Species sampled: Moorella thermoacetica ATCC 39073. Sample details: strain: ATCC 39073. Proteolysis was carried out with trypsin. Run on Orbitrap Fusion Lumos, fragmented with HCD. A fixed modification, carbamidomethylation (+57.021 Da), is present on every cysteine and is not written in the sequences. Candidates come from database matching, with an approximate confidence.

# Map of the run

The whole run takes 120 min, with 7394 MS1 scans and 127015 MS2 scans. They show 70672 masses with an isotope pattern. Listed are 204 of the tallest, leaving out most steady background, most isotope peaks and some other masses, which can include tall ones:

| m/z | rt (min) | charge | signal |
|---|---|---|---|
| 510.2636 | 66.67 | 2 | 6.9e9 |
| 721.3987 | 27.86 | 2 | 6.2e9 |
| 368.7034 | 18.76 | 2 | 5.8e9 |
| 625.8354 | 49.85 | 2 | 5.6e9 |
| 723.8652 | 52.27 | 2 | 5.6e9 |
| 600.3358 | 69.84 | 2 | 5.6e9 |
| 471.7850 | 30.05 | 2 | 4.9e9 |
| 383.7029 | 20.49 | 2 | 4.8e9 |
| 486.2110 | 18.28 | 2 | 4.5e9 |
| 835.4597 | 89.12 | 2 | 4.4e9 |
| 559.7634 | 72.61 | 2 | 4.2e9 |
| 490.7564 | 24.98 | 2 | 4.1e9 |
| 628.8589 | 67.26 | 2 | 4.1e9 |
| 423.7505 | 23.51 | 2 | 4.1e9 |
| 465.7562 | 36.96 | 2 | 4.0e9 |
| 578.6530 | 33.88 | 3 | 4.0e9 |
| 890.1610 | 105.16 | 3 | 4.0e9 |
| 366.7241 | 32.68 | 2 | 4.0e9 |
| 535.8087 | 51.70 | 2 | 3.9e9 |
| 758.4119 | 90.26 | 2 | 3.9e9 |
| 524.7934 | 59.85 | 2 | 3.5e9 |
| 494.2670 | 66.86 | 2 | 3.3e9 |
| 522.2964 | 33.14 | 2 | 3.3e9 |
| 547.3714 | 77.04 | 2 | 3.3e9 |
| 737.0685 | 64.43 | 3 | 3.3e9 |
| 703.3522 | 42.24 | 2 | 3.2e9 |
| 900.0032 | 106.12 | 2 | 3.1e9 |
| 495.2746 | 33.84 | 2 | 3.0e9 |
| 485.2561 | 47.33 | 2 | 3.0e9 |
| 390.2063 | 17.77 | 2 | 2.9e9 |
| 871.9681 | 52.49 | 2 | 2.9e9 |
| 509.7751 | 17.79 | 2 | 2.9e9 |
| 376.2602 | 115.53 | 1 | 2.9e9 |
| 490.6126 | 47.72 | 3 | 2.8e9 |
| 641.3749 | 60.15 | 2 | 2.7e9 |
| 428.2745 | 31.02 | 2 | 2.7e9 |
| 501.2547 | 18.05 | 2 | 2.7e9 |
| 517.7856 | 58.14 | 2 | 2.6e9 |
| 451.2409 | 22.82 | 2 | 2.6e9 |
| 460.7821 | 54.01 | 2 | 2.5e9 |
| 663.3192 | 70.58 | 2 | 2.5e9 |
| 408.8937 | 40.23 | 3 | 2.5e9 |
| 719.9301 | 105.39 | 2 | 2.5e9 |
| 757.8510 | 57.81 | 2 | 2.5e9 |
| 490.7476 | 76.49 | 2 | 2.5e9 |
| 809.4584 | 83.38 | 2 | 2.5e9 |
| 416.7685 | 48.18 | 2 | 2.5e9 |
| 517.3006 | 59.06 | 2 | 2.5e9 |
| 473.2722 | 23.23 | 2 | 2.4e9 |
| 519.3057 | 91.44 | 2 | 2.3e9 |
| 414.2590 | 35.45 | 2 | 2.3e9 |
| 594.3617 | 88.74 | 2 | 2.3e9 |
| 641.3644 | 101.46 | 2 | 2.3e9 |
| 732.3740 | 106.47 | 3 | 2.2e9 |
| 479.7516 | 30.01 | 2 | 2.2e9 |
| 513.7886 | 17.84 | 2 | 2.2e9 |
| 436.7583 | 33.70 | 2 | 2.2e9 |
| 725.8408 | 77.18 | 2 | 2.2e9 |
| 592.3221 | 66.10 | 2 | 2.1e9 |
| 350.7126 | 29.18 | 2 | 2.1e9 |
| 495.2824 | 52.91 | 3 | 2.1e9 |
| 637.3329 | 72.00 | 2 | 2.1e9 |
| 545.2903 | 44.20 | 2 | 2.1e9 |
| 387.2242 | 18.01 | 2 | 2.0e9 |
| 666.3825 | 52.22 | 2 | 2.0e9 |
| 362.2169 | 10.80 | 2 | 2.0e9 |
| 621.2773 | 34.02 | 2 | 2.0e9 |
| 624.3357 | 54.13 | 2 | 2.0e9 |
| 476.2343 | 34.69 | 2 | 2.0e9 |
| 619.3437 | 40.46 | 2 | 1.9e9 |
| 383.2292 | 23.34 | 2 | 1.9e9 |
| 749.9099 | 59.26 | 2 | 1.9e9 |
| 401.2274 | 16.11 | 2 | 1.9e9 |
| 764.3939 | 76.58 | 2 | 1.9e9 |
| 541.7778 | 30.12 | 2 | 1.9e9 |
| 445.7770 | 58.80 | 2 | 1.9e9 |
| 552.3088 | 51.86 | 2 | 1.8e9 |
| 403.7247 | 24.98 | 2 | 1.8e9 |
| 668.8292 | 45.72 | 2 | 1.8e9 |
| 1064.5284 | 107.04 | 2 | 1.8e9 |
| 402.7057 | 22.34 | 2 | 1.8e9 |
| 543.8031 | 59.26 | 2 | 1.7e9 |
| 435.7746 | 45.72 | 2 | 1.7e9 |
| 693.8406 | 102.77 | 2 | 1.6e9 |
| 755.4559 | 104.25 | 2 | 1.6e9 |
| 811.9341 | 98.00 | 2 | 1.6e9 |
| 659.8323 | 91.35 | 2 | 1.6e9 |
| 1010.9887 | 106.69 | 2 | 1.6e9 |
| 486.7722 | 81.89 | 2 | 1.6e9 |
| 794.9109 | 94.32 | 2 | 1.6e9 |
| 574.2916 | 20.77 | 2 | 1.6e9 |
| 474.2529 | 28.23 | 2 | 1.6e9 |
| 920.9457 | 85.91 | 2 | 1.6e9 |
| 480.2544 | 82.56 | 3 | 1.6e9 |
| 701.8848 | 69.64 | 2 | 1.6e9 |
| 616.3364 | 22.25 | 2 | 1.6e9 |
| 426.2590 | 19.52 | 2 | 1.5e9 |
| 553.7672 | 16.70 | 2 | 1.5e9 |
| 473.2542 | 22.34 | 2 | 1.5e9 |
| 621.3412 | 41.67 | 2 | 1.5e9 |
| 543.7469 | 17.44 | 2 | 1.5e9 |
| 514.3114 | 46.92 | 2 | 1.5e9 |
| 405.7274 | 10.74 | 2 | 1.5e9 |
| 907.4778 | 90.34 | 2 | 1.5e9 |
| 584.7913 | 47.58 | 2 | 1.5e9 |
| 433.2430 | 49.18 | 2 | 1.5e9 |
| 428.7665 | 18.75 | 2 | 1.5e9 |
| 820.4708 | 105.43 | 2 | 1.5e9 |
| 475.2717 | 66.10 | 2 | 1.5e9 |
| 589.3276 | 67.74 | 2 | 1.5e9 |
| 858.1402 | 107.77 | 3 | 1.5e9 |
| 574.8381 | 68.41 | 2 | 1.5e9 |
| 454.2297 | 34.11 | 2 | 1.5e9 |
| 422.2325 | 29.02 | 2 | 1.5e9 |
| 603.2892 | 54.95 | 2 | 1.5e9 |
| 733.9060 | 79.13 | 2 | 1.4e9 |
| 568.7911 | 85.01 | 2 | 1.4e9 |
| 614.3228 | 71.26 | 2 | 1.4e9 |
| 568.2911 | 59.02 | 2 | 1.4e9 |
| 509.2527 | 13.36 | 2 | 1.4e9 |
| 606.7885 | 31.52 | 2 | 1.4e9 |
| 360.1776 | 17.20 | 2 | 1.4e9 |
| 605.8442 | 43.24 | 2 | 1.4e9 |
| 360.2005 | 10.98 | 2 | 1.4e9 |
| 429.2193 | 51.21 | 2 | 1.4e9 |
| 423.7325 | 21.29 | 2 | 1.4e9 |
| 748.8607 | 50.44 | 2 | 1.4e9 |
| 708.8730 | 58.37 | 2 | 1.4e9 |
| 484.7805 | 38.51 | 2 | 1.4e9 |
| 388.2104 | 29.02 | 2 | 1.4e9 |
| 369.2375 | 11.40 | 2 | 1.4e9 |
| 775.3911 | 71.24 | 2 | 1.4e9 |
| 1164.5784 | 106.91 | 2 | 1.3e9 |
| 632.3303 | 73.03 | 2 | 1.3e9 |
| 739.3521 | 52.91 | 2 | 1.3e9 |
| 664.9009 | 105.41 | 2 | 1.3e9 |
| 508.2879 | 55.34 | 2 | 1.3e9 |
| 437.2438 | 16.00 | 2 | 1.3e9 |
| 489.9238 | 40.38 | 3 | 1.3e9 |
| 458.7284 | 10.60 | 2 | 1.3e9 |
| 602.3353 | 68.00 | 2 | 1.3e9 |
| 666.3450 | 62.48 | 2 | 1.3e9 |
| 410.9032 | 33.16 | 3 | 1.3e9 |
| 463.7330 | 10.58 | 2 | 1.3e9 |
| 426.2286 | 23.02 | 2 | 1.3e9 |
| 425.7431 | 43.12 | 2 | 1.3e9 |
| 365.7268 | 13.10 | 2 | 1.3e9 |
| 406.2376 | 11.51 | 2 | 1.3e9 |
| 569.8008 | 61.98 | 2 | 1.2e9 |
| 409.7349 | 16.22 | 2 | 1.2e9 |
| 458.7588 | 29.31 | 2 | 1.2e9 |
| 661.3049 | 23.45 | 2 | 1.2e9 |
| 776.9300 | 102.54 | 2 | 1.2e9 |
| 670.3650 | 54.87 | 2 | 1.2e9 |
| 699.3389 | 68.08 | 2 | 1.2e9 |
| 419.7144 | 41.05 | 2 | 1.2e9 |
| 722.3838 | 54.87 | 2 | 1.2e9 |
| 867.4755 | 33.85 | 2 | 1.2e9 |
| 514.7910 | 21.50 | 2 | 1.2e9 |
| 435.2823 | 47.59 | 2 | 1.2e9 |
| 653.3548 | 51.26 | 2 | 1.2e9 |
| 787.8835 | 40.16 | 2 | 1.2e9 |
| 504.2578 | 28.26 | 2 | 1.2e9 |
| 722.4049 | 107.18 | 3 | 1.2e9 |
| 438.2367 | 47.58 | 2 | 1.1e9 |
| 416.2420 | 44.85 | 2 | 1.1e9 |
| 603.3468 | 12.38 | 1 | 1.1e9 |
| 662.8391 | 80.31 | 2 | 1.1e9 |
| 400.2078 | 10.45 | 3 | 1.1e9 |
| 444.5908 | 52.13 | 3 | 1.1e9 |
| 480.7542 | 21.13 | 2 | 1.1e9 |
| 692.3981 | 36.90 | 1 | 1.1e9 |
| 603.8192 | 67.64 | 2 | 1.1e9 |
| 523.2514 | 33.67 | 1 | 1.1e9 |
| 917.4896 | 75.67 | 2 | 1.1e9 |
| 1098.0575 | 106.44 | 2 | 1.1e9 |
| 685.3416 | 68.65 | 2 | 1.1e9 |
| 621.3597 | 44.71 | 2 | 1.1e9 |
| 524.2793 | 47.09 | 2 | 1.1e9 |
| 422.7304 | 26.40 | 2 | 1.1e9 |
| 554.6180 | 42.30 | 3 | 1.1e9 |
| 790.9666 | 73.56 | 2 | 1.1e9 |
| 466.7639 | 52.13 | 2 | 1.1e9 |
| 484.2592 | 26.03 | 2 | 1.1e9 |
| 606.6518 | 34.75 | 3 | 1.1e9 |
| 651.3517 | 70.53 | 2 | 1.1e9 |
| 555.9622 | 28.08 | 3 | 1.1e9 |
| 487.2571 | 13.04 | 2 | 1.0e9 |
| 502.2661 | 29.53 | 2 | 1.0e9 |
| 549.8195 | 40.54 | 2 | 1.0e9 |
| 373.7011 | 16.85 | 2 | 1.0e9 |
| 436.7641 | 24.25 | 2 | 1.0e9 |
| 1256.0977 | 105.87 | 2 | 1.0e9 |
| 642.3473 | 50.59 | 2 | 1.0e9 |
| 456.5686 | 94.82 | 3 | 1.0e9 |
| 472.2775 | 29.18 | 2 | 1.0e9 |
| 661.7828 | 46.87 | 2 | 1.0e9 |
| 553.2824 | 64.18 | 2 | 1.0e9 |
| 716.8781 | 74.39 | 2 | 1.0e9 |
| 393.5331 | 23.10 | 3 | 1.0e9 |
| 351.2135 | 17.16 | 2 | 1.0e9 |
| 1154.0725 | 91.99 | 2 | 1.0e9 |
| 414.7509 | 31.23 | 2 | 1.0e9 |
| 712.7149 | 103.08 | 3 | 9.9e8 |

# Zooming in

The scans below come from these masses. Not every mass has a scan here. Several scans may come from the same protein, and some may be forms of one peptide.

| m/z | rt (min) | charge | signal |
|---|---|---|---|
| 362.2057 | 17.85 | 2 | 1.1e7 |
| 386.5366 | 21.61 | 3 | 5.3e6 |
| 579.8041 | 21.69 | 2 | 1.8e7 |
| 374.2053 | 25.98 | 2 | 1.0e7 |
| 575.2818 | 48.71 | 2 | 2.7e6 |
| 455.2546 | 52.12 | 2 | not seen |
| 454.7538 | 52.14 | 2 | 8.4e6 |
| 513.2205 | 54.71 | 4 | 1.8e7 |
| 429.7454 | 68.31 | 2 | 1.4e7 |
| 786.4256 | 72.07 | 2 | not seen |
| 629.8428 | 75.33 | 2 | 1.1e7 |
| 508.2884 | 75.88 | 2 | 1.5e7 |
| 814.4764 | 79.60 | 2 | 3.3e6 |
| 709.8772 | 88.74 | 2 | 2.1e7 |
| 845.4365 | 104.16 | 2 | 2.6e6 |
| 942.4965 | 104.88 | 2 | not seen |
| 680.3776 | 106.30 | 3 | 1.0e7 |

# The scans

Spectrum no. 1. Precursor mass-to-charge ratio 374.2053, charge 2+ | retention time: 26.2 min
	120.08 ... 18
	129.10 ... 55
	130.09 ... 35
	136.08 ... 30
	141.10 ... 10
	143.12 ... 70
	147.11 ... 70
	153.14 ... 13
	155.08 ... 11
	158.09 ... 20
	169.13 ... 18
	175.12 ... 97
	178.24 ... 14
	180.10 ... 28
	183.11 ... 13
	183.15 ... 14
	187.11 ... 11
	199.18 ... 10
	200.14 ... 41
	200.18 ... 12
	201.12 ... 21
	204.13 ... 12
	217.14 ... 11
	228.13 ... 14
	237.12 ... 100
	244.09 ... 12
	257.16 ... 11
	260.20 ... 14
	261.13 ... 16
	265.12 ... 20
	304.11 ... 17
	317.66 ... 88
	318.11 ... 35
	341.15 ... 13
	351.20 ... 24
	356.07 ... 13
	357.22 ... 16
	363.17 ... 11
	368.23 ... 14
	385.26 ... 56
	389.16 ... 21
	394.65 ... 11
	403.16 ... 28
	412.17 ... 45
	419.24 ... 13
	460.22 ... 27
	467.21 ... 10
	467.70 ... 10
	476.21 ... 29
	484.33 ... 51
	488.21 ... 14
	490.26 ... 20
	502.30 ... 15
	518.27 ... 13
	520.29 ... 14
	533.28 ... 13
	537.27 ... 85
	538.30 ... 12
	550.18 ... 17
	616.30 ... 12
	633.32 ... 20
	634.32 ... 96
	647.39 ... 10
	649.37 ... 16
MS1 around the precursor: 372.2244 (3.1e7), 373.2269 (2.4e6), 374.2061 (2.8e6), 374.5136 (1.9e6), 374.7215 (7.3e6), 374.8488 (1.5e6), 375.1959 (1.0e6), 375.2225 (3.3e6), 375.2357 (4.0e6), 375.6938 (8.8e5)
Best candidate: LPGEGFK (fairly confident, 95%)
Marked peaks: y1 = 147.11; y3 = 351.20; y5 = 537.27; y6 = 634.32; y6²⁺ = 317.66; y1-H2O = 129.10; y1-NH3 = 130.09; a2 = 183.15; internal GEG = 244.09; internal PGEG = 341.15; internal PGEGF = 488.21; immonium F = 120.08

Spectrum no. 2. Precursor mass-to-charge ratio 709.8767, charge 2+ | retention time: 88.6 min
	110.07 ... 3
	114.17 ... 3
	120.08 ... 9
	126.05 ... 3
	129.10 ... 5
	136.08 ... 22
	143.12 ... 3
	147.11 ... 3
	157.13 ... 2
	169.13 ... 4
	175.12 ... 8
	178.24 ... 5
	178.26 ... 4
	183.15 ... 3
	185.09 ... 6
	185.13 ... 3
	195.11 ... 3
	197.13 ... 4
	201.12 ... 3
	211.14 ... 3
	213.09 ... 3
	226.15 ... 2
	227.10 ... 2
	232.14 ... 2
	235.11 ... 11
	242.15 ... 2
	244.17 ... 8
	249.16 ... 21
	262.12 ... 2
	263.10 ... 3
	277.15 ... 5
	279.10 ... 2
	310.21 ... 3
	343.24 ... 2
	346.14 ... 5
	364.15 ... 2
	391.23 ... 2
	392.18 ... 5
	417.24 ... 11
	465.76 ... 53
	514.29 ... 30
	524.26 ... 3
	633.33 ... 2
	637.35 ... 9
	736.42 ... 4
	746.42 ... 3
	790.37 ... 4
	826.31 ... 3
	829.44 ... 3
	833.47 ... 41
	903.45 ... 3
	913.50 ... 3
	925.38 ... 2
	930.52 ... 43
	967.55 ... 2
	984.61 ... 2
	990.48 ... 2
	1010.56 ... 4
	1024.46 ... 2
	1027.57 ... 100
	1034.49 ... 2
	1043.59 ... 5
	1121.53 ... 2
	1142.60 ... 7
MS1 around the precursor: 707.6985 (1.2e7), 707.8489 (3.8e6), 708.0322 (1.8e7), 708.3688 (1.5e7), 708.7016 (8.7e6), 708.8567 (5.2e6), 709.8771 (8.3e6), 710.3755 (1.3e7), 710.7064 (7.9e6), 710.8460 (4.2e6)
Best candidate: IYDPPPVLYWR (confident, 99%)
Marked peaks: y1 = 175.12; y3 = 524.26; y4 = 637.35; y5 = 736.42; y6 = 833.47; y6²⁺ = 417.24; y7 = 930.52; y7²⁺ = 465.76; y8 = 1027.57; y8²⁺ = 514.29; y9 = 1142.60; b2 = 277.15; b3 = 392.18; y7-NH3 = 913.50; y8-NH3 = 1010.56; a2 = 249.16; internal PV-CO = 169.13; internal DP-CO = 185.09; internal PP = 195.11; internal PV = 197.13; internal DP = 213.09; internal YD = 279.10; internal PVL = 310.21; internal PPPV = 391.23; immonium Y = 136.08
Probably co-isolated: IALSMITAAEADGR, 2+, precursor 709.87. Ions: b2 = 185.13; y2 = 232.14; y8 = 790.37; y9 = 903.45; y10 = 1034.49; y11 = 1121.53

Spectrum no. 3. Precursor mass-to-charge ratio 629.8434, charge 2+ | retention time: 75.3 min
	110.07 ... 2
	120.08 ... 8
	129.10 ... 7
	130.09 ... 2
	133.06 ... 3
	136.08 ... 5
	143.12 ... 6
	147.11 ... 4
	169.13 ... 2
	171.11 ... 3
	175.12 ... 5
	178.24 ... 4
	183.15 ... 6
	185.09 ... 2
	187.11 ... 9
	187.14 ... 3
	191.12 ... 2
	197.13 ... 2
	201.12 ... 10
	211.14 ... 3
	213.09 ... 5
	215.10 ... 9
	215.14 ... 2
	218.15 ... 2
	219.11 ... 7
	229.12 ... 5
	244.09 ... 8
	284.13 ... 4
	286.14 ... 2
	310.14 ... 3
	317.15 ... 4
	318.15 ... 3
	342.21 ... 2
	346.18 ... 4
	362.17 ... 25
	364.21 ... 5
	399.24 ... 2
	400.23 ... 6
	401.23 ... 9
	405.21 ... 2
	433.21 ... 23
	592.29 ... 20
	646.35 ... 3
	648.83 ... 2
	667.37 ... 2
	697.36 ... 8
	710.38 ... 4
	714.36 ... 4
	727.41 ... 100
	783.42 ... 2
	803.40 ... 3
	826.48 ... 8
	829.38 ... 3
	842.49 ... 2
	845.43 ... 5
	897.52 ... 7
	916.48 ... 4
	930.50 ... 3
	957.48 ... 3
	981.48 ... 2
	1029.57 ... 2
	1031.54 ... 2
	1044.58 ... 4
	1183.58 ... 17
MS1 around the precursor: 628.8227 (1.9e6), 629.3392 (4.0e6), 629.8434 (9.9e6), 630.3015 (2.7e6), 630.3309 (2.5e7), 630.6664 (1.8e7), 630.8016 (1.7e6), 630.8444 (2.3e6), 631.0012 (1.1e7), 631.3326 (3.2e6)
Best candidate: DVFAVPGPITSR (fairly confident, 90%)
Marked peaks: y1 = 175.12; y7 = 727.41; y7²⁺ = 364.21; y8 = 826.48; y9 = 897.52; y10 = 1044.58; b2 = 215.10; b3 = 362.17; b4 = 433.21; y3-NH3 = 346.18; y7-NH3 = 710.38; a2 = 187.11; a4 = 405.21; internal AV-CO = 143.12; internal VP-CO = 169.13; internal AV = 171.11; internal PI-CO = 183.15; internal IT-CO = 187.14; internal FA-CO = 191.12; internal VP = 197.13; internal PI = 211.14; internal IT = 215.14; internal FA = 219.11; immonium F = 120.08

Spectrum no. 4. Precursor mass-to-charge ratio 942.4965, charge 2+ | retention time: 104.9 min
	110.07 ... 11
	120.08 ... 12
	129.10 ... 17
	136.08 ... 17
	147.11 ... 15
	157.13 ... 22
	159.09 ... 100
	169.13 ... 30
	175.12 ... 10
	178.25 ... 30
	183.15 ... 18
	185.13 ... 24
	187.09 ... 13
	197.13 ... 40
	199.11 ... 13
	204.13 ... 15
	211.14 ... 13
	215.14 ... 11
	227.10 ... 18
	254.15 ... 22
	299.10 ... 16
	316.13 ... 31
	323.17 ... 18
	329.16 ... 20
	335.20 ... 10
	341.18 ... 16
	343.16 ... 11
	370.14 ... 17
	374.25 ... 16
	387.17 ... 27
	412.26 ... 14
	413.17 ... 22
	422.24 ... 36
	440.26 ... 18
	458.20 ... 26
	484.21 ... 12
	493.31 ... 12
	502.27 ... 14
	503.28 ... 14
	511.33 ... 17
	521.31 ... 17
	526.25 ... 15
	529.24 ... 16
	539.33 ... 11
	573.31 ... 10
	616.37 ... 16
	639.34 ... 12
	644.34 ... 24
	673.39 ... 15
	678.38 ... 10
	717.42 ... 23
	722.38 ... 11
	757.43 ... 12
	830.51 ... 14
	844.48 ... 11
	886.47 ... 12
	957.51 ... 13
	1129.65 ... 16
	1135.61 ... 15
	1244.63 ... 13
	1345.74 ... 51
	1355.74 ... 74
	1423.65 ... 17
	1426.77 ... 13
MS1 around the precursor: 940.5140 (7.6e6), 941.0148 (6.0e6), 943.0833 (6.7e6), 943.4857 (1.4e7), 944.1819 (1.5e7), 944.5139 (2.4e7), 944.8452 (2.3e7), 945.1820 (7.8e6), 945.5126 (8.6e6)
Best candidate: AAWEAPEGELLTLEGLGK (confident, 99%)
Marked peaks: y1 = 147.11; y2 = 204.13; y4 = 374.25; y5 = 503.28; y6 = 616.37; y7 = 717.42; y8 = 830.51; y11 = 1129.65; y13 = 1355.74; y13²⁺ = 678.38; y14 = 1426.77; b3 = 329.16; b4 = 458.20; b5 = 529.24; y1-H2O = 129.10; internal AWE = 387.17; internal PEGE = 413.17; internal PEGEL = 526.25; internal PEGELL = 639.34; immonium W = 159.09

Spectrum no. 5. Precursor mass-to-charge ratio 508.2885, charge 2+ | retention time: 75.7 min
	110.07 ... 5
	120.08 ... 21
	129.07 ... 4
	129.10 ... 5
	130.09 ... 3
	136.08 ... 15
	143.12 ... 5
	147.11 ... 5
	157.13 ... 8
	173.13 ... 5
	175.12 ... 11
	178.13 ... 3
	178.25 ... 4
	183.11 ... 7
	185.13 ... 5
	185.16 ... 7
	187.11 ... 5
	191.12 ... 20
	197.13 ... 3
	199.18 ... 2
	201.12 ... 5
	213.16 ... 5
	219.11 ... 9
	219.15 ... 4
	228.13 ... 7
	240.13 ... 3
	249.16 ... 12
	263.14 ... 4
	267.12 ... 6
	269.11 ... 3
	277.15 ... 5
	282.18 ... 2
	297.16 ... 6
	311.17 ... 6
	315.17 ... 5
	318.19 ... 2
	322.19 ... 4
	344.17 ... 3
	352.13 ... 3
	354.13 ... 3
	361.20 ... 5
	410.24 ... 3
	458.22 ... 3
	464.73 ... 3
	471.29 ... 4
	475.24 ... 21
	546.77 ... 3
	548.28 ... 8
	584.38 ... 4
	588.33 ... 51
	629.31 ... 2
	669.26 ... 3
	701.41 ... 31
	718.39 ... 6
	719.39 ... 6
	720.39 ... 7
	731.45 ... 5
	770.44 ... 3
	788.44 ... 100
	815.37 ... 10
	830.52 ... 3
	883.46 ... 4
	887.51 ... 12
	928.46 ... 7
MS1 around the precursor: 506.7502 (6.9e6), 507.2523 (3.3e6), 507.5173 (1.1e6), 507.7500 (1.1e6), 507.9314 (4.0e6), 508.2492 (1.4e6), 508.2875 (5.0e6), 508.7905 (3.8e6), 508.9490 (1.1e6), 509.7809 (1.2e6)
Best candidate: GAVSLLNWR (confident, 99%)
Marked peaks: y1 = 175.12; y2 = 361.20; y3 = 475.24; y4 = 588.33; y5 = 701.41; y6 = 788.44; y7 = 887.51; b2 = 129.07; b3 = 228.13; b4 = 315.17; y2-NH3 = 344.17; y3-NH3 = 458.22; y6-H2O = 770.44; b4-H2O = 297.16; b5-H2O = 410.24; internal SL-CO = 173.13; internal SL-H2O = 183.11; internal VS = 187.11; internal SL = 201.12

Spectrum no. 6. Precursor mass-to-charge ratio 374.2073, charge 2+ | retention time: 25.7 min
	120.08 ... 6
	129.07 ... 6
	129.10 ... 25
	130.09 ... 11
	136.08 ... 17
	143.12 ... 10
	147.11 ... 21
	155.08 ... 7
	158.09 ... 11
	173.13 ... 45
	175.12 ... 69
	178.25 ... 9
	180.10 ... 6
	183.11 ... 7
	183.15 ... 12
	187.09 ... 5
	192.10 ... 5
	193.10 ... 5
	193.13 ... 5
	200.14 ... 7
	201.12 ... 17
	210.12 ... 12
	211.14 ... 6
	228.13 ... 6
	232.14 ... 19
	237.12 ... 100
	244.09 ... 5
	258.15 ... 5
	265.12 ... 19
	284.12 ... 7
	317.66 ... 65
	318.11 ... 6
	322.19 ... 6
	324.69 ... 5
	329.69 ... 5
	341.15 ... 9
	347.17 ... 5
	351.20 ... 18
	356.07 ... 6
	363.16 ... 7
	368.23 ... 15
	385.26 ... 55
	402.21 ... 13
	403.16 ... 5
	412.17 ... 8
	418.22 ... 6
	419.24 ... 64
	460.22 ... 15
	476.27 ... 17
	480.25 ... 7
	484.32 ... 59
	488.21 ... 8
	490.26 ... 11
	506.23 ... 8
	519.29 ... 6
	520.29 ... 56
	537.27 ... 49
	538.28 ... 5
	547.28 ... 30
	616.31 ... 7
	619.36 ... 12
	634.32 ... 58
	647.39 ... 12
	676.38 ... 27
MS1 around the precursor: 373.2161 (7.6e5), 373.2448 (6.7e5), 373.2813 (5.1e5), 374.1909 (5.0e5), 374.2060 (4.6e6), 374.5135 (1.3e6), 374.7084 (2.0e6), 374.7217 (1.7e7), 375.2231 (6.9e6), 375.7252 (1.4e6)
Same precursor as scan 1 and at about the same time. Recurring here: that scan's y1, y3, y5, y6 and y6²⁺.
Best candidate: LPGEGFK (confident, 99%)
Marked peaks: y1 = 147.11; y3 = 351.20; y4 = 480.25; y5 = 537.27; y6 = 634.32; y6²⁺ = 317.66; b2 = 211.14; y1-H2O = 129.10; y1-NH3 = 130.09; y6-H2O = 616.31; b2-H2O = 193.13; a2 = 183.15; internal GEG = 244.09; internal PGE = 284.12; internal PGEG = 341.15; internal PGEGF = 488.21; immonium F = 120.08
Probably co-isolated: AGVTPFR, 2+, precursor 374.21. Ions: b2 = 129.07; y1 = 175.12; b3 = 228.13; y2 = 322.19; y3 = 419.24; y4 = 520.29; y5 = 619.36; y6 = 676.38

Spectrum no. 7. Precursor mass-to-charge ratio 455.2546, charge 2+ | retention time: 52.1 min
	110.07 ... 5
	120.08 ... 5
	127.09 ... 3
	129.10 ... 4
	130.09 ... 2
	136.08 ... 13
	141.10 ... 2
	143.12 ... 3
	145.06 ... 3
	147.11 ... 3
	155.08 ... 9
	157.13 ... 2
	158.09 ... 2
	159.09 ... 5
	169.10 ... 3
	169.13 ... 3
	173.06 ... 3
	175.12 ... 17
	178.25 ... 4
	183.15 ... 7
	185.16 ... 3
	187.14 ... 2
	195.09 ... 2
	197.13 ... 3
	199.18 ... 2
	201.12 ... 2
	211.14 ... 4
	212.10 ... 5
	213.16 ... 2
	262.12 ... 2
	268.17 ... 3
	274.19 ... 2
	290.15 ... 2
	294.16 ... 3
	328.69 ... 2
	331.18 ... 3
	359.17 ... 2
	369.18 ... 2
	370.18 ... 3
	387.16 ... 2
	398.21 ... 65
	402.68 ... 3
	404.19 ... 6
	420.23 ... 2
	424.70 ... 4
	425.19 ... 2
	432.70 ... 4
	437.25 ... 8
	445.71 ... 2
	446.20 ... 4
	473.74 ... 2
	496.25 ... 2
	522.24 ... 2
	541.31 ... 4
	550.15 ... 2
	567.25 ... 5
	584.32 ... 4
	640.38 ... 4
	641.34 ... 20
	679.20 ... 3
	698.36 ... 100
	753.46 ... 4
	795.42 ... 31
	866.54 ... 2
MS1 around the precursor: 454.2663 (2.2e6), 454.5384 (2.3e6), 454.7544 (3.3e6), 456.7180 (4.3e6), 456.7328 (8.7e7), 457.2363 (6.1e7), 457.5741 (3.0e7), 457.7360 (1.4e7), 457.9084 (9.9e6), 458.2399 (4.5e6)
Best candidate: LPGGFYVR at M+1 (confident, 99%)
Marked peaks: y1 = 175.12; y2 = 274.19; y3 = 437.25; y4 = 584.32; y5 = 641.34; y6 = 698.36; y7 = 795.42; y7²⁺ = 398.21; b2 = 211.14; b3 = 268.17; y1-NH3 = 158.09; y3-NH3 = 420.23; a2 = 183.15; internal PG-CO = 127.09; internal PG = 155.08; internal PGG = 212.10; internal GGF = 262.12; internal PGGFY = 522.24; immonium F = 120.08; immonium Y = 136.08

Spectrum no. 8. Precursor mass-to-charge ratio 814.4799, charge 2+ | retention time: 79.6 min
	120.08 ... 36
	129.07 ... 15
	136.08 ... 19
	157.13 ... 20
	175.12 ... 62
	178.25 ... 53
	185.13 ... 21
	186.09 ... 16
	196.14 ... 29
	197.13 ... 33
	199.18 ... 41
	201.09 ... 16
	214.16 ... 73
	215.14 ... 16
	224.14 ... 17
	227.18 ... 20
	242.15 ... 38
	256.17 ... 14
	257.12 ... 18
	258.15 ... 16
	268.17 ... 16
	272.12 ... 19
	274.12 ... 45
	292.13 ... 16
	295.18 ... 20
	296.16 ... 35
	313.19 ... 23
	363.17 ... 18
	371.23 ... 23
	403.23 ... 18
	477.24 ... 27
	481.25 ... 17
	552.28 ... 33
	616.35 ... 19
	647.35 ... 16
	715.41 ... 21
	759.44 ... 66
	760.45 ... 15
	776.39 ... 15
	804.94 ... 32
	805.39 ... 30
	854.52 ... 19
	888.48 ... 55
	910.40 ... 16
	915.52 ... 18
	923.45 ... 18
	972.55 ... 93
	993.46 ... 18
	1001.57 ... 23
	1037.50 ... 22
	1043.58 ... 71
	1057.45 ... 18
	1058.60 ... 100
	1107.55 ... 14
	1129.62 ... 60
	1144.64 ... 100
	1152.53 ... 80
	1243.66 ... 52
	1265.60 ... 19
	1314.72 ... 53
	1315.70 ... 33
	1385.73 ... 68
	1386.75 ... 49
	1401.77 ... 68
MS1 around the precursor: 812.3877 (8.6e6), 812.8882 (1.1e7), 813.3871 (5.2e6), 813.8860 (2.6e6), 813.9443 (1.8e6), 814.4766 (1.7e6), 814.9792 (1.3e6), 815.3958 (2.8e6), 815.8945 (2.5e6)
Best candidate: IISGLTAGTVVVEAAAR (fairly confident, 90%)
Marked peaks: y1 = 175.12; y6 = 616.35; y7 = 715.41; y9 = 915.52; y10 = 972.55; y11 = 1043.58; y12 = 1144.64; y14 = 1314.72; y15 = 1401.77; b2 = 227.18; b4 = 371.23; a2 = 199.18; internal ISG = 258.15; internal EAA = 272.12
Probably co-isolated: QIAANAGLEGSVIVER, 2+, precursor 813.94. Ions: b2 = 242.15; b3 = 313.19; y3 = 403.23; y7 = 759.44; y8 = 888.48; y11 = 1129.62; y14 = 1385.73

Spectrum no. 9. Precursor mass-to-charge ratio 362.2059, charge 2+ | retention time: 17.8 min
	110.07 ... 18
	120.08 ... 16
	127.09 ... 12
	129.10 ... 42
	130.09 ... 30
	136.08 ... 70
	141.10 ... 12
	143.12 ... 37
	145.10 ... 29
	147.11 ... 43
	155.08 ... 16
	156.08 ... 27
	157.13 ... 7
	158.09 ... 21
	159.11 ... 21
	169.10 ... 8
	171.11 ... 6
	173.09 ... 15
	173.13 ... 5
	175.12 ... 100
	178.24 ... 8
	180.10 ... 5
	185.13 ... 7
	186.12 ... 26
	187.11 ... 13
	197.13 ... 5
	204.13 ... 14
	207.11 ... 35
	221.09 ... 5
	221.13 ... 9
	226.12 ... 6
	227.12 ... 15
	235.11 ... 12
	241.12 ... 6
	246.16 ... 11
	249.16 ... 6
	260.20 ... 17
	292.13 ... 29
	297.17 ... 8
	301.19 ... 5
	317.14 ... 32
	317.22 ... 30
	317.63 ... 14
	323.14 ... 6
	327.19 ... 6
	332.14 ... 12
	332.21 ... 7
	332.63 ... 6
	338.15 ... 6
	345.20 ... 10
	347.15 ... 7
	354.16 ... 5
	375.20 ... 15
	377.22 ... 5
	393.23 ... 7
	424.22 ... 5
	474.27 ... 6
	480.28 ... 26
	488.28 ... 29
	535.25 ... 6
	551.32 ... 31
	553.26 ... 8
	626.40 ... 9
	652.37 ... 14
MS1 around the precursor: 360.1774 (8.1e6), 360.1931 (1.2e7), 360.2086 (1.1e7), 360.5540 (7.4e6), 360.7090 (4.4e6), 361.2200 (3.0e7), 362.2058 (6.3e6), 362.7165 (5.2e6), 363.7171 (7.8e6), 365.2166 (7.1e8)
Best candidate: ATAYGLK (confident, 99%)
Marked peaks: y1 = 147.11; y2 = 260.20; y3 = 317.22; y4 = 480.28; y5 = 551.32; y6 = 652.37; b2 = 173.09; y1-H2O = 129.10; y1-NH3 = 130.09; b2-H2O = 155.08; b3-H2O = 226.12; a2 = 145.10; internal AYG = 292.13; immonium Y = 136.08

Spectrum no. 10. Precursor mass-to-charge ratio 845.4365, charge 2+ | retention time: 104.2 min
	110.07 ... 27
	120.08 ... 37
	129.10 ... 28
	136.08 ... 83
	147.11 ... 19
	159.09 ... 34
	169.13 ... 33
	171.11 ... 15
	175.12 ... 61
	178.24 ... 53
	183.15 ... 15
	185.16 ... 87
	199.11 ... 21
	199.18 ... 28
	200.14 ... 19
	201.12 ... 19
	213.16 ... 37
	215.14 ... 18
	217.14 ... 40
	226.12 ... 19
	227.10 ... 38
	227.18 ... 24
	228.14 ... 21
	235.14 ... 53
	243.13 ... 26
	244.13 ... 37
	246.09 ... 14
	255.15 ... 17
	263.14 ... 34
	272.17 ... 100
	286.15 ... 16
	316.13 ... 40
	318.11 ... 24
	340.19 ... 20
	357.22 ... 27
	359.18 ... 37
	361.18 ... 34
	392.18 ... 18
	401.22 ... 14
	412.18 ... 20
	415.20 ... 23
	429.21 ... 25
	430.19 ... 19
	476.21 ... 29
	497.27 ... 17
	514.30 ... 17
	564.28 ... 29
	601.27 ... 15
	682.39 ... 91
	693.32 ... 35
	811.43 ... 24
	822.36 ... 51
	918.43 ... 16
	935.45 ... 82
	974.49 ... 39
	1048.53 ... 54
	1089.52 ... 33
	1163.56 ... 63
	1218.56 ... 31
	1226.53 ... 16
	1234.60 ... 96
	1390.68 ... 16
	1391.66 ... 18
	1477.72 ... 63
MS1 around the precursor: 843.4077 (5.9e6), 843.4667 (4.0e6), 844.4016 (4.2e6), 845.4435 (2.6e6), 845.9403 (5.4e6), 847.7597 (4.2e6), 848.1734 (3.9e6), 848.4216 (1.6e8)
Best candidate: LVSGVADILEEYEPR (confident, 99%)
Marked peaks: y1 = 175.12; y2 = 272.17; y3 = 401.22; y4 = 564.28; y5 = 693.32; y6 = 822.36; y7 = 935.45; y8 = 1048.53; y9 = 1163.56; y10 = 1234.60; y12 = 1390.68; y13 = 1477.72; b2 = 213.16; y2-NH3 = 255.15; a2 = 185.16; internal VA = 171.11; internal EP-CO = 199.11; internal IL-CO = 199.18; internal LE-CO = 215.14; internal VSG-H2O = 226.12; internal EP = 227.10; internal IL = 227.18; internal GVA = 228.14; internal LE = 243.13; internal VSG = 244.13; immonium Y = 136.08

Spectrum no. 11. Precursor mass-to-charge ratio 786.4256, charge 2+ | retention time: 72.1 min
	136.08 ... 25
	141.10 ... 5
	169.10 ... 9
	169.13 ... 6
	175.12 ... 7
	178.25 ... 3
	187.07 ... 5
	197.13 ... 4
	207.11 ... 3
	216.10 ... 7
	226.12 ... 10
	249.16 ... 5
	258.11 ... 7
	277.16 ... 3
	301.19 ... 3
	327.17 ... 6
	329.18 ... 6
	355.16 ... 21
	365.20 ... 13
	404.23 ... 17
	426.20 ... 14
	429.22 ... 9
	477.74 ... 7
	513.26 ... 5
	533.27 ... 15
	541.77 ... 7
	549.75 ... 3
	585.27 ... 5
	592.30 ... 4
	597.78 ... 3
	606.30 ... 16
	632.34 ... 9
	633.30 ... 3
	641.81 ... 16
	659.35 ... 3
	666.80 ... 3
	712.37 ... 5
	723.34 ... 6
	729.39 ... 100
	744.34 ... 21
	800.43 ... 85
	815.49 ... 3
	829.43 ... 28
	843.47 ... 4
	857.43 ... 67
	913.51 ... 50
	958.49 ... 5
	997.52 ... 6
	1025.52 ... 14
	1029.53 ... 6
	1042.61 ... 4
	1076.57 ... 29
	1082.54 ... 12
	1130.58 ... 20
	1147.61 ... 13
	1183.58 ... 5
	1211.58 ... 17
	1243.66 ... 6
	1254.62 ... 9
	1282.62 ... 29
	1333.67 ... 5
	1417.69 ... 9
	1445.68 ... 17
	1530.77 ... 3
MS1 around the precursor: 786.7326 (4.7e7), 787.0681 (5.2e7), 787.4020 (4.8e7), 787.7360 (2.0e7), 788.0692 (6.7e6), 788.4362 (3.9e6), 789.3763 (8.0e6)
Best candidate: SGALITADLALEQNR (confident, 99%)
Marked peaks: y1 = 175.12; y5 = 659.35; y7 = 843.47; y8 = 958.49; y9 = 1029.53; y10 = 1130.58; y11 = 1243.66; b3 = 216.10; b4 = 329.18; b8 = 729.39; b10 = 913.51; y6-H2O = 712.37; a4 = 301.19
Probably co-isolated: RPGDFGNLPAGEAYIAPVEGTAR, 3+, precursor 786.73. Ions: y4 = 404.23; y5 = 533.27; y6 = 632.34; b7 = 744.34; y8 = 800.43; b8 = 857.43; b10 = 1025.52; y10 = 1076.57; b11 = 1082.54; y11 = 1147.61; b12 = 1211.58; b13 = 1282.62; y13 = 1333.67; b14 = 1445.68

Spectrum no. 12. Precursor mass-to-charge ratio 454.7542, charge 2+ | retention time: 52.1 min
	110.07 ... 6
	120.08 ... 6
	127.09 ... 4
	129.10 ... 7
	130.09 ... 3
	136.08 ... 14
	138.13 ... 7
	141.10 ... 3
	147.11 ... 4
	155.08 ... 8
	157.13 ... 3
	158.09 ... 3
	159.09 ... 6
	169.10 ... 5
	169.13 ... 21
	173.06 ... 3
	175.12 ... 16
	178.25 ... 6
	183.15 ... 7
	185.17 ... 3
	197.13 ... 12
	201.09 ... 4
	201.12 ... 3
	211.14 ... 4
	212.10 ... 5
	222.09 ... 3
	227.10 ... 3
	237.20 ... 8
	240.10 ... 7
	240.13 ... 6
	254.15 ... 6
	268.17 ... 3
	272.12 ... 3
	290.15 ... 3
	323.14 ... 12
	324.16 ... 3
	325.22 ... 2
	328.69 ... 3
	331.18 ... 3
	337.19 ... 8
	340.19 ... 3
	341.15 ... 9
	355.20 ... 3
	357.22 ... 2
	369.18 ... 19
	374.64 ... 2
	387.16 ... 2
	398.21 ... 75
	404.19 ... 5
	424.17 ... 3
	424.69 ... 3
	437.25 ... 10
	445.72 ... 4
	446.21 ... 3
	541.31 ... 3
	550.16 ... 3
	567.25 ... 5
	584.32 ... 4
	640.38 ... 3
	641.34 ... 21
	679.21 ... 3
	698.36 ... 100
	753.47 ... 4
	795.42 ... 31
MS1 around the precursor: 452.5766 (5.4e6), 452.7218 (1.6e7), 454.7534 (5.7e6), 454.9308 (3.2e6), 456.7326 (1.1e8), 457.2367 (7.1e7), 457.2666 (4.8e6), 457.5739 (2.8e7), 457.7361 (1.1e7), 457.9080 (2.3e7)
Best candidate: LPGGFYVR (confident, 99%)
Marked peaks: y1 = 175.12; y3 = 437.25; y4 = 584.32; y5 = 641.34; y6 = 698.36; y7 = 795.42; y7²⁺ = 398.21; b2 = 211.14; b3 = 268.17; y1-NH3 = 158.09; a2 = 183.15; internal PG-CO = 127.09; internal PG = 155.08; internal PGG = 212.10; immonium F = 120.08; immonium Y = 136.08

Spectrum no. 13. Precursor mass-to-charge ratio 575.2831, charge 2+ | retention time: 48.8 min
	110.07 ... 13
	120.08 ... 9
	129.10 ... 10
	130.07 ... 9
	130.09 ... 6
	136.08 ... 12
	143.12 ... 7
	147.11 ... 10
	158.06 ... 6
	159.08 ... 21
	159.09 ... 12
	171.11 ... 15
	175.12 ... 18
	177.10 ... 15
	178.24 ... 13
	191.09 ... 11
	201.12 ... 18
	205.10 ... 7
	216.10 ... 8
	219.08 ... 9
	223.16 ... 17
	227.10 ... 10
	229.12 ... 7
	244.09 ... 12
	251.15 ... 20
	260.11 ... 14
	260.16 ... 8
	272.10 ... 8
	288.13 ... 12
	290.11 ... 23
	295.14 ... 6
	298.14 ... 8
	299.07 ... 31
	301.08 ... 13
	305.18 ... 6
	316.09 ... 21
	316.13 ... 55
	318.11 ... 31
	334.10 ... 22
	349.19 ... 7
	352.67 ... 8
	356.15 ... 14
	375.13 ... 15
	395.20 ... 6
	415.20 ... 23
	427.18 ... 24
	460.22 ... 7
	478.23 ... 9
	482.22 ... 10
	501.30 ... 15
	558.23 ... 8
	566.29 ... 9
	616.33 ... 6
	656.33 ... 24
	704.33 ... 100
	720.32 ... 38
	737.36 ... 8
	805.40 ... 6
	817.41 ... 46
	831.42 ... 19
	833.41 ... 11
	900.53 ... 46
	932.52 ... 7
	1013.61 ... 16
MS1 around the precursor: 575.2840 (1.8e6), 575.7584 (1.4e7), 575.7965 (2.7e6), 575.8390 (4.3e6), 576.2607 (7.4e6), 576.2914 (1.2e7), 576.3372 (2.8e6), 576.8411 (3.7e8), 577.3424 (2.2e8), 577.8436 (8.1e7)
Best candidate: unknown

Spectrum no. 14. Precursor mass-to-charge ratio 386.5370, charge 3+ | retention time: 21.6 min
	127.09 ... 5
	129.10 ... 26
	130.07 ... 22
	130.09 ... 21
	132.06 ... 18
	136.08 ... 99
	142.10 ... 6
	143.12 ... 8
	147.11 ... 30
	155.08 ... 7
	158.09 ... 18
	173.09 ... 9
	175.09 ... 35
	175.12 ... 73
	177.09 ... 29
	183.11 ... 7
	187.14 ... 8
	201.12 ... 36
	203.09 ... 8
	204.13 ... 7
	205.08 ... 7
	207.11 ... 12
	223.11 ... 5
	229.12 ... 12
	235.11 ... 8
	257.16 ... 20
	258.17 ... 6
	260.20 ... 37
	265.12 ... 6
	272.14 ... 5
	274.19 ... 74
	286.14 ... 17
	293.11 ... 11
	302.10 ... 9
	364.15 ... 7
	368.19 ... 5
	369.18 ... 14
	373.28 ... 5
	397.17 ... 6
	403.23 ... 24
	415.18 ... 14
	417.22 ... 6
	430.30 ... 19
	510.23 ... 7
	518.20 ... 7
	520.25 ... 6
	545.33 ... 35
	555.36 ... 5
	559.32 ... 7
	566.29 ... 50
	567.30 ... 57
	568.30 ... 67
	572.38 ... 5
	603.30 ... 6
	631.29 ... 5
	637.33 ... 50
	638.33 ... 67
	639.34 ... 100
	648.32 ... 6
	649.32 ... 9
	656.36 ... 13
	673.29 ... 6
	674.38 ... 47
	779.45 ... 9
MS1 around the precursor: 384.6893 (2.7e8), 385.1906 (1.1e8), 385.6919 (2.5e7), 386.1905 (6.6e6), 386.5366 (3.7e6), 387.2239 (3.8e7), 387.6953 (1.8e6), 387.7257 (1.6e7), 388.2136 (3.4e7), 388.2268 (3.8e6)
Best candidate: YSQGPHDLIK (fairly confident, 90%)
Marked peaks: y1 = 147.11; y2 = 260.20; y3 = 373.28; y3²⁺ = 187.14; y7 = 779.45; y1-H2O = 129.10; y1-NH3 = 130.09; a2 = 223.11; immonium Y = 136.08

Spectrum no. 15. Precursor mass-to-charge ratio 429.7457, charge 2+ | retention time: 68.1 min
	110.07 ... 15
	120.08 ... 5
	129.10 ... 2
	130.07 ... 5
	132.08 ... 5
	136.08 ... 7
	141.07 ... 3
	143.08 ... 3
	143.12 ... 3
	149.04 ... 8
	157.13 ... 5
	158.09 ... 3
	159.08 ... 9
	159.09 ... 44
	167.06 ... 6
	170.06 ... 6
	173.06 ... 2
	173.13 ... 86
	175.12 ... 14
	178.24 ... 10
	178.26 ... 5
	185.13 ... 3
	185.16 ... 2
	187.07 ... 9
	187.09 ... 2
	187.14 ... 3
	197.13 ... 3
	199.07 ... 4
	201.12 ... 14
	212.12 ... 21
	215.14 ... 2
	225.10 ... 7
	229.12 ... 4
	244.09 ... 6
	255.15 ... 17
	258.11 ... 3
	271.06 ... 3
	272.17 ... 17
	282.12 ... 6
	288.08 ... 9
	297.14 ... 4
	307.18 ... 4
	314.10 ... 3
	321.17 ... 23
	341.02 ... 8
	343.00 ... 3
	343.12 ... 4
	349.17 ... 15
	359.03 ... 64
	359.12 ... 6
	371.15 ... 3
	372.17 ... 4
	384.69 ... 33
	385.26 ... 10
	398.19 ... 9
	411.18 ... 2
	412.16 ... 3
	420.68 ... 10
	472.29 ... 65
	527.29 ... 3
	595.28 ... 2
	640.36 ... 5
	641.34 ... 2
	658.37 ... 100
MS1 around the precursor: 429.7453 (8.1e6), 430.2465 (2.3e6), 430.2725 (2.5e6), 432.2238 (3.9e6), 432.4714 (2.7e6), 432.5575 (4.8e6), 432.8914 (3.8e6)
Best candidate: SLWSLPR (confident, 99%)
Marked peaks: y1 = 175.12; y2 = 272.17; y3 = 385.26; y4 = 472.29; y5 = 658.37; b2 = 201.12; y1-NH3 = 158.09; y2-NH3 = 255.15; y5-H2O = 640.36; y5-NH3 = 641.34; y5-NH3²⁺ = 321.17; a2 = 173.13; immonium W = 159.09

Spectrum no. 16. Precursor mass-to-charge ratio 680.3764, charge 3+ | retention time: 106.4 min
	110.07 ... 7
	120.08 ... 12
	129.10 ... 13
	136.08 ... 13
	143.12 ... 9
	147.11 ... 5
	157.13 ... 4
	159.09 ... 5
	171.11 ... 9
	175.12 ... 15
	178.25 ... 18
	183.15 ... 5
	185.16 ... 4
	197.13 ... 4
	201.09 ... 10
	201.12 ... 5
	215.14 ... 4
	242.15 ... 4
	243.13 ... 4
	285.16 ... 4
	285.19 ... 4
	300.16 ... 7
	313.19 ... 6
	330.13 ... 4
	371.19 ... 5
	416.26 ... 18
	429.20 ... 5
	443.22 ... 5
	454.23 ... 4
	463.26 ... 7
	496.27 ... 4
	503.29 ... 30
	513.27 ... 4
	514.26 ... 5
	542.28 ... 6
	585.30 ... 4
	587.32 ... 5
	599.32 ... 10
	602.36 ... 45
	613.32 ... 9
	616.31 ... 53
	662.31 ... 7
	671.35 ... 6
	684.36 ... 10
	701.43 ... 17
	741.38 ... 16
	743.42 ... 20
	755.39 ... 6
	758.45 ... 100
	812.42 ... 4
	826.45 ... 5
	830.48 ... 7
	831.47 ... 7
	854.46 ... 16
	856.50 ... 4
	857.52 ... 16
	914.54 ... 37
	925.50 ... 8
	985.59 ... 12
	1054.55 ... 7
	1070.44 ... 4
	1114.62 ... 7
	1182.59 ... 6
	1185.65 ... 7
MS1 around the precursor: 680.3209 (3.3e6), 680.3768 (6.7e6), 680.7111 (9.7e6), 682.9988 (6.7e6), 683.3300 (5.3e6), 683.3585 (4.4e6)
Best candidate: VAEELAAGLAEAGVGVVSGLAR (confident, 99%)
Marked peaks: y1 = 175.12; y4 = 416.26; y5 = 503.29; y6 = 602.36; y7 = 701.43; y8 = 758.45; y9 = 857.52; y10 = 914.54; y11 = 985.59; y12 = 1114.62; b2 = 171.11; b3 = 300.16; b4 = 429.20; b5 = 542.28; b6 = 613.32; b7 = 684.36; b8 = 741.38; b9 = 854.46; b10 = 925.50; b13 = 1182.59; a2 = 143.12; internal AE = 201.09; internal EL-CO = 215.14; internal AGL = 242.15; internal EL = 243.13; internal LAAG = 313.19; internal AEE = 330.13; internal GLAE = 371.19; internal AEEL = 443.22

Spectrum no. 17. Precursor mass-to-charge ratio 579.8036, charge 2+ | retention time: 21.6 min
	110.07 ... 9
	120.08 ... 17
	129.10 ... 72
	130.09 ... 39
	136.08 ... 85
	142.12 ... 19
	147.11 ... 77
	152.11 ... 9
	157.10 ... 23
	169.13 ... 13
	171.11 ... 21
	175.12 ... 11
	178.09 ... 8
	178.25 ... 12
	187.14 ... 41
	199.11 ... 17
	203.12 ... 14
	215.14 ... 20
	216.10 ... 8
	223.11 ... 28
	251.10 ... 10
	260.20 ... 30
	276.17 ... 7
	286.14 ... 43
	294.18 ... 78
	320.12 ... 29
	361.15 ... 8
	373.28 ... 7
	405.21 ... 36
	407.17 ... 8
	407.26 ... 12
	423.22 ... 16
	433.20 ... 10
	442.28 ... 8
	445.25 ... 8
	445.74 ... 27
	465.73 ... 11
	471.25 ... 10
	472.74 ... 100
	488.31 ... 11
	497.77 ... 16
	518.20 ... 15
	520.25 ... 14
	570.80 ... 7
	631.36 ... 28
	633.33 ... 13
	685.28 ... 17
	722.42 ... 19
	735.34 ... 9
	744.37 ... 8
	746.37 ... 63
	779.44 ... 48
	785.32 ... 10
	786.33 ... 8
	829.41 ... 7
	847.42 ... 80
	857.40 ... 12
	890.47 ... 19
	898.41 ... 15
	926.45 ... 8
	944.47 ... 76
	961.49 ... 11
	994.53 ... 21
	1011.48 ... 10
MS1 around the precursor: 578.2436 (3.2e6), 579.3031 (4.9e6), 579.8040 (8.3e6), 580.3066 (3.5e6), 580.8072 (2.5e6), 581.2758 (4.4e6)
Best candidate: YSQGPHDLIK at M+1 (confident, 99%)
Marked peaks: y1 = 147.11; y2 = 260.20; y3 = 373.28; y4 = 488.31; y6 = 722.42; y7 = 779.44; y9 = 994.53; y9²⁺ = 497.77; b2 = 251.10; b7 = 785.32; b8 = 898.41; b9 = 1011.48; y1-H2O = 129.10; y1-NH3 = 130.09; y8-NH3 = 890.47; y8-H2O²⁺ = 445.25; y8-NH3²⁺ = 445.74; b3-H2O = 361.15; a2 = 223.11; internal GPHD = 407.17; immonium H = 110.07; immonium Y = 136.08

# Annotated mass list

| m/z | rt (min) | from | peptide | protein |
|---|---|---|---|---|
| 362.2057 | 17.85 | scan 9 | ATAYGLK | DNA protecting protein DprA (Q2RJQ0) |
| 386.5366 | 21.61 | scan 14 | YSQGPHDLIK | DNA protecting protein DprA (Q2RJQ0) |
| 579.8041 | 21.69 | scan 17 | YSQGPHDLIK at M+1 | DNA protecting protein DprA (Q2RJQ0) |
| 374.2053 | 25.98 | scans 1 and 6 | LPGEGFK | DNA protecting protein DprA (Q2RJQ0) |
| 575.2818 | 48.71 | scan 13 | unknown | - |
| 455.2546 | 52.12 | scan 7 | LPGGFYVR at M+1 | DNA protecting protein DprA (Q2RJQ0) |
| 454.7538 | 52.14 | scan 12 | LPGGFYVR | DNA protecting protein DprA (Q2RJQ0) |
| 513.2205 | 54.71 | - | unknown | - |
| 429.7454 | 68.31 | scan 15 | SLWSLPR | DNA protecting protein DprA (Q2RJQ0) |
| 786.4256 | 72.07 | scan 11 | SGALITADLALEQNR | DNA protecting protein DprA (Q2RJQ0) |
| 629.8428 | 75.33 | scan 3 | DVFAVPGPITSR | DNA protecting protein DprA (Q2RJQ0) |
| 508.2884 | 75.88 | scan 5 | GAVSLLNWR | DNA protecting protein DprA (Q2RJQ0) |
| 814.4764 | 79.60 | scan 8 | IISGLTAGTVVVEAAAR | DNA protecting protein DprA (Q2RJQ0) |
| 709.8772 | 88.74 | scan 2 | IYDPPPVLYWR | DNA protecting protein DprA (Q2RJQ0) |
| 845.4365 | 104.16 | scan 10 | LVSGVADILEEYEPR | DNA protecting protein DprA (Q2RJQ0) |
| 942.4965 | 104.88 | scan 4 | AAWEAPEGELLTLEGLGK | DNA protecting protein DprA (Q2RJQ0) |
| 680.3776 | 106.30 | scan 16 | VAEELAAGLAEAGVGVVSGLAR | DNA protecting protein DprA (Q2RJQ0) |

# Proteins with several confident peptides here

- Scans 1, 2, 3, 4, 5, 6, 7, 8, 9, 10, 11, 12, 14, 15, 16 and 17: 13 peptides of DNA protecting protein DprA (Moth_1025, Q2RJQ0). These scans cover residues 33-59, 93-103, 107-113, 122-150, 217-270, 275-296 and 353-360 of its 361 residues.